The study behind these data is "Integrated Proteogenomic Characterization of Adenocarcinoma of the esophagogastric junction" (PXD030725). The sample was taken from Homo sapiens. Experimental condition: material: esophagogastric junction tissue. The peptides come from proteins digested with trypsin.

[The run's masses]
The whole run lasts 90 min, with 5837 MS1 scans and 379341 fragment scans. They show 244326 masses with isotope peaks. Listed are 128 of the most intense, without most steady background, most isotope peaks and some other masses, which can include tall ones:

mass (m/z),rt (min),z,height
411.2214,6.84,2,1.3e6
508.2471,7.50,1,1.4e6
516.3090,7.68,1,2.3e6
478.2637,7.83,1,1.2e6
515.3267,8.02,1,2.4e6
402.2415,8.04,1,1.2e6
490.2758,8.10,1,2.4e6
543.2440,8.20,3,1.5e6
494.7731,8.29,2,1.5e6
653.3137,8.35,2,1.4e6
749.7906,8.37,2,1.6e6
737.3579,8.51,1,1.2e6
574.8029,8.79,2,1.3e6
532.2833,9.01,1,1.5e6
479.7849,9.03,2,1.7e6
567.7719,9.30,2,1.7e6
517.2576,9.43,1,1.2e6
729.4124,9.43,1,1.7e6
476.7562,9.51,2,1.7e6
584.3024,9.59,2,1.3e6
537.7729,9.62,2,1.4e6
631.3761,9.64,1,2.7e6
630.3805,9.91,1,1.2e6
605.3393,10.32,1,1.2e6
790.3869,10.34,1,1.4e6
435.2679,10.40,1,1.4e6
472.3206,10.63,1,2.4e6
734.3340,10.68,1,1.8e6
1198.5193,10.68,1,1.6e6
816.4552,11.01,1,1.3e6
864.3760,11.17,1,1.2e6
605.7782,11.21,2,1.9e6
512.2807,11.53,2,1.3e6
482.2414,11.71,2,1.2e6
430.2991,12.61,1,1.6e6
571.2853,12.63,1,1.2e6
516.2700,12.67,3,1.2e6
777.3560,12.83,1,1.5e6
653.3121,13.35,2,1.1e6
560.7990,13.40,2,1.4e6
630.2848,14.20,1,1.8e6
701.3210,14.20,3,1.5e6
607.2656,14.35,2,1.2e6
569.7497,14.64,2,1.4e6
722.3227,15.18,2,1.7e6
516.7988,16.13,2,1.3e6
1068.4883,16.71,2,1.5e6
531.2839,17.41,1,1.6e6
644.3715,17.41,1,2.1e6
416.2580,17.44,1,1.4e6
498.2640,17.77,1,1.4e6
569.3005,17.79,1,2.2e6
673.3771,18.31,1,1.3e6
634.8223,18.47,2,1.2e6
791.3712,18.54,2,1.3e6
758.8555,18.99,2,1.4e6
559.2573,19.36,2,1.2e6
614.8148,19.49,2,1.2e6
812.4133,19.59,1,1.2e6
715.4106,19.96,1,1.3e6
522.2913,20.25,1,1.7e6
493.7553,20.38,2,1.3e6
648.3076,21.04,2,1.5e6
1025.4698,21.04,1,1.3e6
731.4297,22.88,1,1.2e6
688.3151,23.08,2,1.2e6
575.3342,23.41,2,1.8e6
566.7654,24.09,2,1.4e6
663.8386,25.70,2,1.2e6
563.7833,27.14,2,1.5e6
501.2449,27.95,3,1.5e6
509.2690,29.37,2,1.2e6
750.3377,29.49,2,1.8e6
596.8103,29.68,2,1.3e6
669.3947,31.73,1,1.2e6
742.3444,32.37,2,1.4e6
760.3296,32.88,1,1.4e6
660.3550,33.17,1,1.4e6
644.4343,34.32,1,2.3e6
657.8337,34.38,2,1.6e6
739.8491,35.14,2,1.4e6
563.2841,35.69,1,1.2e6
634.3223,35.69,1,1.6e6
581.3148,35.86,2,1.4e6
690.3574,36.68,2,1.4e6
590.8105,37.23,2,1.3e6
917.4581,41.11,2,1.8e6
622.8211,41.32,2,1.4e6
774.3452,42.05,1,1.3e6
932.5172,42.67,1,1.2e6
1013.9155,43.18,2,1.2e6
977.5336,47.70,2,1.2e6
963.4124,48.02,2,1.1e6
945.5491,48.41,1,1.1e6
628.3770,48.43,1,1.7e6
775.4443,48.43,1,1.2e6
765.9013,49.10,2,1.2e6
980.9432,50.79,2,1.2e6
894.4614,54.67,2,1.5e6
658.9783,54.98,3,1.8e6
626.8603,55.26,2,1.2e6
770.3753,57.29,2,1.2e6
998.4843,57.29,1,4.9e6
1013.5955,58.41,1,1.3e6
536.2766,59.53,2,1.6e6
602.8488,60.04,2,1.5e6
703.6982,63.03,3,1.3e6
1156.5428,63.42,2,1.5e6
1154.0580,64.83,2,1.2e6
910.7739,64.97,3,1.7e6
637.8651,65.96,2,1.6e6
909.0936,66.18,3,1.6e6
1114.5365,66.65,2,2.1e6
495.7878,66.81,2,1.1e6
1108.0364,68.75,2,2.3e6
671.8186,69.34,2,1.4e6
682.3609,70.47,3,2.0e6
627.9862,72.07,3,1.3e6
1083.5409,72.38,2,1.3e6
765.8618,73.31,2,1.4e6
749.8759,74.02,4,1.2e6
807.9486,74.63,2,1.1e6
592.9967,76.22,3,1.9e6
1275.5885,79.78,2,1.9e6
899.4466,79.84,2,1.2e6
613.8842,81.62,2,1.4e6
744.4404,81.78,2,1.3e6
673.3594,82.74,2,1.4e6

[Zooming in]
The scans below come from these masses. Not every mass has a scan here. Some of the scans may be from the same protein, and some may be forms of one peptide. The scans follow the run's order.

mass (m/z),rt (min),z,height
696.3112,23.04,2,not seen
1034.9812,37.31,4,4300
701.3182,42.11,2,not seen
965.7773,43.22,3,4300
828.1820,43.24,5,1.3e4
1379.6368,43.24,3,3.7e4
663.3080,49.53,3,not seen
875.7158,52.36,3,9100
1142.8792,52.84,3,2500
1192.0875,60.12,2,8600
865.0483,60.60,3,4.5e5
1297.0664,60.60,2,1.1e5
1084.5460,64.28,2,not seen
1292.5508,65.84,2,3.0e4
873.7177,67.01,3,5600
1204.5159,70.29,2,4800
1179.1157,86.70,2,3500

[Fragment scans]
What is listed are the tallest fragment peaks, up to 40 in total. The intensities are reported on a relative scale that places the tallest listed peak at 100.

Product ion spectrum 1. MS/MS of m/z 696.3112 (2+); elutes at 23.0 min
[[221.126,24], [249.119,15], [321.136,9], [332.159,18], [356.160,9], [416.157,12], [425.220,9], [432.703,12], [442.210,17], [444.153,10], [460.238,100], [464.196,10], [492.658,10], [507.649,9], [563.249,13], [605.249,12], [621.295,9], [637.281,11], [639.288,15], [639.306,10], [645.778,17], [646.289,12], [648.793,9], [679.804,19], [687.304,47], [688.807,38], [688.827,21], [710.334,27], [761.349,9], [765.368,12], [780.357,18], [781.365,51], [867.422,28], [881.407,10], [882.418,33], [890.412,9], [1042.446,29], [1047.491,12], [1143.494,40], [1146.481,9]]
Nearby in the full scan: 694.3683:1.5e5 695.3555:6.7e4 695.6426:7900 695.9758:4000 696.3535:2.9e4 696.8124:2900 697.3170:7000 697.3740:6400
First choice: not identified

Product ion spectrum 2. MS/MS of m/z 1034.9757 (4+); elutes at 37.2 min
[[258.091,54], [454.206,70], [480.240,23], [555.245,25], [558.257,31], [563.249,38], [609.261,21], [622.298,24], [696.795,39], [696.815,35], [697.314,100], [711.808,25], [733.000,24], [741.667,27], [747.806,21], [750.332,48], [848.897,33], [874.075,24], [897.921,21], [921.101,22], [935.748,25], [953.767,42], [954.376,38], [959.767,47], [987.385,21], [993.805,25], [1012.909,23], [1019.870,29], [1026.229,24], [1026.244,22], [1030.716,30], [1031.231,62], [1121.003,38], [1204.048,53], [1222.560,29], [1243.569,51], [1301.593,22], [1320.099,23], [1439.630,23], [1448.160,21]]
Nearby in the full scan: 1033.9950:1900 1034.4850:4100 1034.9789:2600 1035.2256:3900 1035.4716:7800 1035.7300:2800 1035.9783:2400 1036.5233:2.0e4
First choice: HYTNPSQDVTVPC[+57.0215]PVPSTPPTPSPSTPPTPSPSC[+57.0215]C[+57.0215]HPR
Reliability: 0.60
Peak assignments: 563.249 = b10-H2O++, 696.815 = y12++, 750.332 = b13++, 1030.716 = precursor-NH3++++, 1121.003 = y21-NH3++, 1439.630 = y27-NH3++, 1448.160 = y27++

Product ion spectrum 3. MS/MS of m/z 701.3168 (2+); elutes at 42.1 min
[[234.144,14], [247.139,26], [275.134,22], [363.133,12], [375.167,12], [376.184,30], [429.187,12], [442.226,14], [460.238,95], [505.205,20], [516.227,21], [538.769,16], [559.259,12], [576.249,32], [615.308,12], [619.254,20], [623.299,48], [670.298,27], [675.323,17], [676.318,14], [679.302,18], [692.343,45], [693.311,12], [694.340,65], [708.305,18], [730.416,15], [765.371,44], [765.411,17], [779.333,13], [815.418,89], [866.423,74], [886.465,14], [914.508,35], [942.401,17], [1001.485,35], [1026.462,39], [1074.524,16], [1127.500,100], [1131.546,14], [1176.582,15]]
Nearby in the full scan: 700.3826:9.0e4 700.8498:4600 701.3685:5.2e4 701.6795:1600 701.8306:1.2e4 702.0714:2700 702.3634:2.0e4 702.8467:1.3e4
First choice: [+26.0157]-TFTC[+57.0215]TAAYPESK
Reliability: 0.80
Peak assignments: 234.144 = y2, 275.134 = b2, 363.133 = internal TC[+57.0215]T, 376.184 = b3, 442.226 = y4-H2O, 460.238 = y4, 619.254 = b5-H2O, 623.299 = y5, 676.318 = y6-H2O, 694.340 = y6, 708.305 = b6, 765.371 = y7, 779.333 = b7, 866.423 = y8, 942.401 = b8, 1026.462 = y9, 1127.500 = y10

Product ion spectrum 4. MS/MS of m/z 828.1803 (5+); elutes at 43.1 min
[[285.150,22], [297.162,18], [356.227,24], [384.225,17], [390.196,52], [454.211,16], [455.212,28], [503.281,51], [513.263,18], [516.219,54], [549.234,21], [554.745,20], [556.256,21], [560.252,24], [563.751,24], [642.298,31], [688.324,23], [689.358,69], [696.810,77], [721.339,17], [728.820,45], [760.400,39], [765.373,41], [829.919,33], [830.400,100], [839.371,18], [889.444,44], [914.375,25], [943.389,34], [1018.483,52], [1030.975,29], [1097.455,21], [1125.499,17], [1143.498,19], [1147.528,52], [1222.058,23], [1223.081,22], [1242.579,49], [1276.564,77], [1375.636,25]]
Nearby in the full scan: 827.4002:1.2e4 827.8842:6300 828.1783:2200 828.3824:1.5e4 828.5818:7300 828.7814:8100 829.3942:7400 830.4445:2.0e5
First choice: HYTNPSQDVTVPC[+57.0215]PVPSTPPTPSPSTPPTPSPSC[+57.0215]C[+57.0215]HPR
Reliability: 0.60
Peak assignments: 454.211 = internal VPC[+57.0215]P, 516.219 = b4, 549.234 = y9++, 563.751 = b10-NH3++, 696.810 = y12++, 839.371 = y15++, 943.389 = b8, 1030.975 = b19-NH3++, 1097.455 = y9, 1125.499 = b10-H2O, 1143.498 = b10, 1222.058 = b23-NH3++, 1242.579 = b11

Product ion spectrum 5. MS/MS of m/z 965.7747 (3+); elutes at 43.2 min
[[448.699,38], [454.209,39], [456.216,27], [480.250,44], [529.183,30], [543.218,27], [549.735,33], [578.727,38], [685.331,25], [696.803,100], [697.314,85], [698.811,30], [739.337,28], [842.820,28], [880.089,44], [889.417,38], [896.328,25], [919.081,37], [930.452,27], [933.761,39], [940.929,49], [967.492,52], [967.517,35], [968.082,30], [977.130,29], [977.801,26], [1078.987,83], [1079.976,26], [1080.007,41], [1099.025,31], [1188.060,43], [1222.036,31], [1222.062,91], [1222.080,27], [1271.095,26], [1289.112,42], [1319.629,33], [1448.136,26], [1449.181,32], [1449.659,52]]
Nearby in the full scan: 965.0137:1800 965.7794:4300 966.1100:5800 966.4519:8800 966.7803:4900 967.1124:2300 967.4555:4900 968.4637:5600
First choice: PC[+57.0215]PVPSTPPTPSPSTPPTPSPSC[+57.0215]C[+57.0215]HPR
Reliability: 0.60
Peak assignments: 454.209 = b4, 696.803 = y12++, 739.337 = b7, 896.328 = y7-NH3, 1078.987 = y20++, 1271.095 = y24++, 1319.629 = y25++

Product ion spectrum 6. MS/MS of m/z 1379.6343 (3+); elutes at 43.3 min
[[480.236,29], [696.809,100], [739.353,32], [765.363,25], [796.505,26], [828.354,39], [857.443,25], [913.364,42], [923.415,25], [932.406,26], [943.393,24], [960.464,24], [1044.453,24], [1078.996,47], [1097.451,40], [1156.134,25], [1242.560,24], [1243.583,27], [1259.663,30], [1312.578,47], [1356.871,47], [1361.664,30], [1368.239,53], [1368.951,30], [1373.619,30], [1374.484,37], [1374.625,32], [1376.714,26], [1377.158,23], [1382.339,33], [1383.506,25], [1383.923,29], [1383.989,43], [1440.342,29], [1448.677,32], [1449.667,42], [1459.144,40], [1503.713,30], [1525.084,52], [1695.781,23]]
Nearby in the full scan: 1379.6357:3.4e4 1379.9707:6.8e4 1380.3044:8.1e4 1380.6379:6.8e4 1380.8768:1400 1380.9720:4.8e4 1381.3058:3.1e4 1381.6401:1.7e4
First choice: HYTNPSQDVTVPC[+57.0215]PVPSTPPTPSPSTPPTPSPSC[+57.0215]C[+57.0215]HPR
Reliability: 0.60
Peak assignments: 696.809 = y12++, 828.354 = b7, 913.364 = y7, 943.393 = b8, 1078.996 = y20++, 1097.451 = y9, 1242.560 = b11, 1373.619 = precursor-H2O+++, 1374.625 = y12-H2O, 1695.781 = b15

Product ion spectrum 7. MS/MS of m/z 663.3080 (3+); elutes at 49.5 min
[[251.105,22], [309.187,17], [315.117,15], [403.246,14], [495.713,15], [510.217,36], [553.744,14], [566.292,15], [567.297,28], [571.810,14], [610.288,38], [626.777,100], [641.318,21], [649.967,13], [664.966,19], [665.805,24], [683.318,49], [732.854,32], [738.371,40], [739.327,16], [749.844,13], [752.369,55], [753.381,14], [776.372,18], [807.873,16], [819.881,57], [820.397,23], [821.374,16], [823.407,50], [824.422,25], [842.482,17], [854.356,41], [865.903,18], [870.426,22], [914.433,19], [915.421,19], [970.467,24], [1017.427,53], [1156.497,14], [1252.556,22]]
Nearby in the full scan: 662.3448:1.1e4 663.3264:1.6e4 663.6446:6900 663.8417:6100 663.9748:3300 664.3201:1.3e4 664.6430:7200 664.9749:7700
First choice: YSVSSVLPGC[+57.0215]AEPWNHGK
Reliability: 0.90
Peak assignments: 251.105 = b2, 626.777 = y11++, 641.318 = y5, 683.318 = y12++, 732.854 = y13++, 738.371 = y6, 776.372 = y14++, 819.881 = y15++, 1252.556 = y11

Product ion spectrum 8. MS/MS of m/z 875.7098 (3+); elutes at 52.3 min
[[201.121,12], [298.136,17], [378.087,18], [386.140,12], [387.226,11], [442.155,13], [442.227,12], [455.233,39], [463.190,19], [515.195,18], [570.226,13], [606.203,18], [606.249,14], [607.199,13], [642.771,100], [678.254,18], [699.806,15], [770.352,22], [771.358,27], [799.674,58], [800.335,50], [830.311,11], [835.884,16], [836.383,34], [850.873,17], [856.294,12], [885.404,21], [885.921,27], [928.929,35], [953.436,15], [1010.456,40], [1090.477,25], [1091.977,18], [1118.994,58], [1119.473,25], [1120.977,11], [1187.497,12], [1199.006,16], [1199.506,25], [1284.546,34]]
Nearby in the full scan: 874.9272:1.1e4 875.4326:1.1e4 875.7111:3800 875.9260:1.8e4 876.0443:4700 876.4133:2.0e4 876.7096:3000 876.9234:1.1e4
First choice: DLC[+57.0215]GC[+57.0215]YSVSSVLPGC[+57.0215]AEPW[+31.9898]NHGK
Reliability: 0.85
Peak assignments: 201.121 = a2, 378.087 = internal C[+57.0215]GC[+57.0215], 455.233 = y4, 606.203 = b5, 642.771 = y11++, 770.352 = y6, 799.674 = y21+++, 835.884 = y15++, 856.294 = b7, 885.404 = y16++, 928.929 = y17++, 1010.456 = y18++, 1090.477 = y19++, 1118.994 = y20++, 1187.497 = y10, 1199.006 = y21++, 1199.506 = y21++ 13C, 1284.546 = y11

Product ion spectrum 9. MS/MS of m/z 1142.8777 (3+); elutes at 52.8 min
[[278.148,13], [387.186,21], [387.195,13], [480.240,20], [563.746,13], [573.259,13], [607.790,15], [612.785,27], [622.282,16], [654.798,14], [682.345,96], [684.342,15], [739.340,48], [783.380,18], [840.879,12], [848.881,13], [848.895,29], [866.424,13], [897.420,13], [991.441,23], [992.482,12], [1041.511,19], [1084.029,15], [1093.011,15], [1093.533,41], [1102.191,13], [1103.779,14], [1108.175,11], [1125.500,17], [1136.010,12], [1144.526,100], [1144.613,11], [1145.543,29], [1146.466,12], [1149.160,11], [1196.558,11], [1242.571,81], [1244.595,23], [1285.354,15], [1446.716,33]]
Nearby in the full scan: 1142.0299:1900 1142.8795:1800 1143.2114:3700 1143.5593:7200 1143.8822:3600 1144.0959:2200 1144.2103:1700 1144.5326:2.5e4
First choice: HYTNPSQDVTVPC[+57.0215]PVPSTPPTPSPSTPPTPSPS
Reliability: 0.60
Peak assignments: 387.186 = y4, 563.746 = b10-NH3++, 612.785 = b11-H2O++, 682.345 = y7, 783.380 = y8, 1125.500 = b10-H2O, 1242.571 = b11, 1446.716 = y15

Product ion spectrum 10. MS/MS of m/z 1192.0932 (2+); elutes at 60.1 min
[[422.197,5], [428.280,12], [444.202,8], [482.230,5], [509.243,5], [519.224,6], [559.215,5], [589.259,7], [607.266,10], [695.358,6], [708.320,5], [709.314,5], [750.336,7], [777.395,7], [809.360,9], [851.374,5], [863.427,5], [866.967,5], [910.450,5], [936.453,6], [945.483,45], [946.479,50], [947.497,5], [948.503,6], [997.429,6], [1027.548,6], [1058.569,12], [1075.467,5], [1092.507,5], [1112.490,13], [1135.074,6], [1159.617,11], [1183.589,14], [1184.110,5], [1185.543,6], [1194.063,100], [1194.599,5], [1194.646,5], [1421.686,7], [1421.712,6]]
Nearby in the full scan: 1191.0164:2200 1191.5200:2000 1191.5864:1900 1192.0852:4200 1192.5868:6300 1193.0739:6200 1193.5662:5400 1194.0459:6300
First choice: ASGDLYTTSSQLTLPATQC[+57.0215]LAGK
Reliability: 0.90
Peak assignments: 444.202 = b5, 589.259 = b6-H2O, 607.266 = b6, 708.320 = b7, 777.395 = y7, 809.360 = b8, 945.483 = y9, 946.479 = y9 13C, 1058.569 = y10, 1159.617 = y11, 1183.589 = precursor-NH3++, 1421.686 = b14-NH3

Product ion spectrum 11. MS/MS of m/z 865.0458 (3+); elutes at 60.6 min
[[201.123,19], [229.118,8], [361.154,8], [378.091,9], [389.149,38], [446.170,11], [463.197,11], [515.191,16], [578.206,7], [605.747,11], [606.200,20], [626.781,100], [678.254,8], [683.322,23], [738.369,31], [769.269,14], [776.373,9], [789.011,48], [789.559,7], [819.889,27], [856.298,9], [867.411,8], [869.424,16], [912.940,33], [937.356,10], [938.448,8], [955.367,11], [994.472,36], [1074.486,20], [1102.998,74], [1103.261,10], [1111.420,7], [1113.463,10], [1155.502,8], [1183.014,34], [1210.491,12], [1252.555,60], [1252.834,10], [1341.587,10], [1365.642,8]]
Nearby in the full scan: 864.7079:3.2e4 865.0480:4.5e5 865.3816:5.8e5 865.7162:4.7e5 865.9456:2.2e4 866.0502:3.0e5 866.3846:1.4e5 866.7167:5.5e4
Relative to scan 8, the neutral mass is about 31.99 Da lighter. Recurring here: scan 8's b5 and b7. Shifted by that mass, divided by the ion's charge: scan 8's y6 to 738.369, y10 to 1155.502, y11 to 1252.555, y11++ to 626.781, y15++ to 819.889.
First choice: DLC[+57.0215]GC[+57.0215]YSVSSVLPGC[+57.0215]AEPWNHGK
Reliability: 0.99
Peak assignments: 201.123 = a2, 229.118 = b2, 361.154 = a3, 378.091 = internal C[+57.0215]GC[+57.0215], 389.149 = b3, 446.170 = b4, 515.191 = internal PGC[+57.0215]AE, 578.206 = a5, 606.200 = b5, 626.781 = y11++, 683.322 = y12++, 738.369 = y6, 769.269 = b6, 776.373 = y14++, 789.011 = y21+++, 819.889 = y15++, 856.298 = b7, 867.411 = y7, 869.424 = y16++, 912.940 = y17++, 937.356 = b8-H2O, 938.448 = y8, 955.367 = b8, 994.472 = y18++, 1074.486 = y19++, 1102.998 = y20++, 1111.420 = b10-H2O, 1155.502 = y10, 1183.014 = y21++, 1210.491 = b11-H2O, 1252.555 = y11, 1341.587 = b12, 1365.642 = y12

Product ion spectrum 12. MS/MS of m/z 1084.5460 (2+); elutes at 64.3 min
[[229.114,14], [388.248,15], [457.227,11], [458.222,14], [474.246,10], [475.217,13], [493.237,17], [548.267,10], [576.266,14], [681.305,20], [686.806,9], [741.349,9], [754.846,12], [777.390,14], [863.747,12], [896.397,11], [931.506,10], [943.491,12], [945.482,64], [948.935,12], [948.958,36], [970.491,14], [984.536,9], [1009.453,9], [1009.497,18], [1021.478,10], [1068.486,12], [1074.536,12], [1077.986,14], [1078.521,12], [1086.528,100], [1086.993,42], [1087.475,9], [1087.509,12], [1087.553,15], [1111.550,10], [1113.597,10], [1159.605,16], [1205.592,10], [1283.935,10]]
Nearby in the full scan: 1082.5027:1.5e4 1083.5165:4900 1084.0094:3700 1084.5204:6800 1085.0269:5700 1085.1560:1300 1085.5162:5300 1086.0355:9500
Relative to scan 10, the neutral mass is about 215.09 Da lighter. Recurring here: scan 10's y7, y9 and y11. Shifted by that mass: that scan's b5 to 229.114 (b2 here), b7 to 493.237 (b4 here).
First choice: DLYTTSSQLTLPATQC[+57.0215]LAGK
Reliability: 0.90
Peak assignments: 229.114 = b2, 388.248 = y4, 475.217 = b4-H2O, 493.237 = b4, 576.266 = b5-H2O, 681.305 = b6, 777.390 = y7, 896.397 = b8, 945.482 = y9, 970.491 = y18++, 1009.497 = b9, 1159.605 = y11, 1205.592 = b11-H2O

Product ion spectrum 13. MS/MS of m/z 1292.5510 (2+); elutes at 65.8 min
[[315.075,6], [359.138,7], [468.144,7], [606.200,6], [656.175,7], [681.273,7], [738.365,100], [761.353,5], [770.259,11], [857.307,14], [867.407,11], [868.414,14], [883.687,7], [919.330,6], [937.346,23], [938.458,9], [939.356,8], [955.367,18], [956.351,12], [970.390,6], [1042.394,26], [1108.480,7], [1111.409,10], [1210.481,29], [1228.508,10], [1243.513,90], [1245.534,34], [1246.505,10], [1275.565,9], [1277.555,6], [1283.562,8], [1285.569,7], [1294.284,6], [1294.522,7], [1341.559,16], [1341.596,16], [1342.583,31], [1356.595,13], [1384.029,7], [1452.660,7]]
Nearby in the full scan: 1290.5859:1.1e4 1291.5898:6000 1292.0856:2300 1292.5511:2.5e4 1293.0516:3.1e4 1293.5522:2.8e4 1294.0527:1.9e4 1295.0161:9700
First choice: DLC[+57.0215]GC[+57.0215]YSVSSVLPGC[+47.9847]AEPWNHGK
Reliability: 0.40
Peak assignments: 606.200 = b5, 738.365 = y6, 867.407 = y7, 937.346 = b8-H2O, 938.458 = y8, 955.367 = b8, 1042.394 = b9, 1111.409 = b10-H2O, 1210.481 = b11-H2O, 1228.508 = b11, 1243.513 = y11, 1283.562 = precursor-H2O++, 1341.596 = b12, 1356.595 = y12

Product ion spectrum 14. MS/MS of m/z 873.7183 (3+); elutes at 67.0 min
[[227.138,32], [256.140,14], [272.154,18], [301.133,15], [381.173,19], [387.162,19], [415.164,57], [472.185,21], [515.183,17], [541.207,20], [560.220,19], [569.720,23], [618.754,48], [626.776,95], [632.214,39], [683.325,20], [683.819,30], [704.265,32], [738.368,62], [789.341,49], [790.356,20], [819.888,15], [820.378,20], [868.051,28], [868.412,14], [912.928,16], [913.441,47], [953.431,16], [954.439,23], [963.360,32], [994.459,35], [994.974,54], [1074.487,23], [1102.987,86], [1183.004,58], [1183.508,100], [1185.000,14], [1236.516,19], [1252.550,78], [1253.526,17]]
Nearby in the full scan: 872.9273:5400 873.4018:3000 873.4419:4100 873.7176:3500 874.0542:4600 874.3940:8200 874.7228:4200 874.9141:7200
First choice: [+26.0157]-DLC[+57.0215]GC[+57.0215]YSVSSVLPGC[+57.0215]AEPWNHGK
Reliability: 0.40
Peak assignments: 227.138 = a2, 387.162 = a3, 415.164 = b3, 472.185 = b4, 626.776 = y11++, 632.214 = b5, 683.325 = y12++, 738.368 = y6, 819.888 = y15++, 868.051 = precursor-NH3+++, 912.928 = y17++, 963.360 = b8-H2O, 994.459 = y18++, 1074.487 = y19++, 1102.987 = y20++, 1183.004 = y21++, 1183.508 = y21++ 13C, 1236.516 = b11-H2O, 1252.550 = y11

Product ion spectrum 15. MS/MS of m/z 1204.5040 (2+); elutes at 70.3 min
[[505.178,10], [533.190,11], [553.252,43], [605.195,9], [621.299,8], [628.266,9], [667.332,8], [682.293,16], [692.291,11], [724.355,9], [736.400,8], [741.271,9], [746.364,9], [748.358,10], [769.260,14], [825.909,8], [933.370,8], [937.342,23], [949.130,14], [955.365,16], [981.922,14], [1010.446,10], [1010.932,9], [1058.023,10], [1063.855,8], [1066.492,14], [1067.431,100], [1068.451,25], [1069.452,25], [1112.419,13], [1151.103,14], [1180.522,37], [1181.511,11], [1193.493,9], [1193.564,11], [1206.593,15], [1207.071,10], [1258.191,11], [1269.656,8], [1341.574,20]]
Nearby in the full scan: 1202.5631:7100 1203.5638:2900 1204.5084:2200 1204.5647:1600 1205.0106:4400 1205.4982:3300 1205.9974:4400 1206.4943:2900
Against scan 11, this peptide measures about 185.12 Da lighter. Recurring here: that scan's b6, b8 and b12. Shifted by that mass, divided by the ion's charge: scan 11's y6 to 553.252 (y4 here), y7 to 682.293 (y5 here), y11 to 1067.431 (y9 here), y12 to 1180.522 (y10 here), y19++ to 981.922 (y17++ here).
First choice: DLC[+57.0215]GC[+57.0215]YSVSSVLPGC[+57.0215]AEPWNH
Reliability: 0.90
Peak assignments: 553.252 = y4, 682.293 = y5, 741.271 = a6, 769.260 = b6, 937.342 = b8-H2O, 955.365 = b8, 981.922 = y17++, 1010.446 = y18++, 1067.431 = y9, 1180.522 = y10, 1341.574 = b12

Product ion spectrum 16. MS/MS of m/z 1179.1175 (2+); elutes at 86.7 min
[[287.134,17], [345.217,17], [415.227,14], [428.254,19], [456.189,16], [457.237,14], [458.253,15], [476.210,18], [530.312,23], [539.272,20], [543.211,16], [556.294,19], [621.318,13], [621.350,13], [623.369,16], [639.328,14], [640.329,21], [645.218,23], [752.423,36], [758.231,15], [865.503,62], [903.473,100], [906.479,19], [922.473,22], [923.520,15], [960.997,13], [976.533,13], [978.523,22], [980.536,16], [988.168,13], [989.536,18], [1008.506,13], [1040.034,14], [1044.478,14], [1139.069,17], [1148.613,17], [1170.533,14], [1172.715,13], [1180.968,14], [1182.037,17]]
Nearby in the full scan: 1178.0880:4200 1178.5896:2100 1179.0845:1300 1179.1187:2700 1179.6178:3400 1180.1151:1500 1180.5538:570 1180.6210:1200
First choice: PALEDLLLGSEANLTC[+57.0215]TLTGLR
Reliability: 0.50
Peak assignments: 428.254 = y4-H2O, 621.318 = b6-H2O, 639.328 = b6, 752.423 = b7, 865.503 = b8, 903.473 = y8-H2O, 1148.613 = y10

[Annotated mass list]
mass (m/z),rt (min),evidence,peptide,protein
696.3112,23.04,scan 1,unassigned,-
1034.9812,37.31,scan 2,HYTNPSQDVTVPC[+57.0215]PVPSTPPTPSPSTPPTPSPSC[+57.0215]C[+57.0215]HPR (uncertain),"IGHA1, if the peptide is right"
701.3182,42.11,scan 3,[+26.0157]-TFTC[+57.0215]TAAYPESK (uncertain),"IGHA1, if the peptide is right"
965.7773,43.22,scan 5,PC[+57.0215]PVPSTPPTPSPSTPPTPSPSC[+57.0215]C[+57.0215]HPR (uncertain),"IGHA1, if the peptide is right"
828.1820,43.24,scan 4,HYTNPSQDVTVPC[+57.0215]PVPSTPPTPSPSTPPTPSPSC[+57.0215]C[+57.0215]HPR (uncertain),"IGHA1, if the peptide is right"
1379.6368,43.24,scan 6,HYTNPSQDVTVPC[+57.0215]PVPSTPPTPSPSTPPTPSPSC[+57.0215]C[+57.0215]HPR (uncertain),"IGHA1, if the peptide is right"
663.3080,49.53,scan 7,YSVSSVLPGC[+57.0215]AEPWNHGK,IGHA1
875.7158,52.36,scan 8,DLC[+57.0215]GC[+57.0215]YSVSSVLPGC[+57.0215]AEPW[+31.9898]NHGK,IGHA1
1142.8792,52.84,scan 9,HYTNPSQDVTVPC[+57.0215]PVPSTPPTPSPSTPPTPSPS (uncertain),"IGHA1, if the peptide is right"
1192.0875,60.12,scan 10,ASGDLYTTSSQLTLPATQC[+57.0215]LAGK,IGHA1
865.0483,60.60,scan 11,DLC[+57.0215]GC[+57.0215]YSVSSVLPGC[+57.0215]AEPWNHGK,IGHA1
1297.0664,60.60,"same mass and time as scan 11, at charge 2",DLC[+57.0215]GC[+57.0215]YSVSSVLPGC[+57.0215]AEPWNHGK,IGHA1
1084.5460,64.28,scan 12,DLYTTSSQLTLPATQC[+57.0215]LAGK,IGHA1
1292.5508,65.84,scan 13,DLC[+57.0215]GC[+57.0215]YSVSSVLPGC[+47.9847]AEPWNHGK (only a guess),"IGHA1, if the peptide is right"
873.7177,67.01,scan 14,[+26.0157]-DLC[+57.0215]GC[+57.0215]YSVSSVLPGC[+57.0215]AEPWNHGK (only a guess),"IGHA1, if the peptide is right"
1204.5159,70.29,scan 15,DLC[+57.0215]GC[+57.0215]YSVSSVLPGC[+57.0215]AEPWNH,IGHA1
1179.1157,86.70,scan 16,PALEDLLLGSEANLTC[+57.0215]TLTGLR (uncertain),"IGHA1 (or a close relative), if the peptide is right"

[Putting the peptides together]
- Scans 7, 8, 10, 11, 12 and 15: 5 peptides of Immunoglobulin heavy constant alpha 1 (IGHA1, P01876). These scans cover residues 59-81 and 178-200 of its 398 residues. Scans 2, 3, 4, 5, 6, 9, 13, 14 and 16 may belong here too.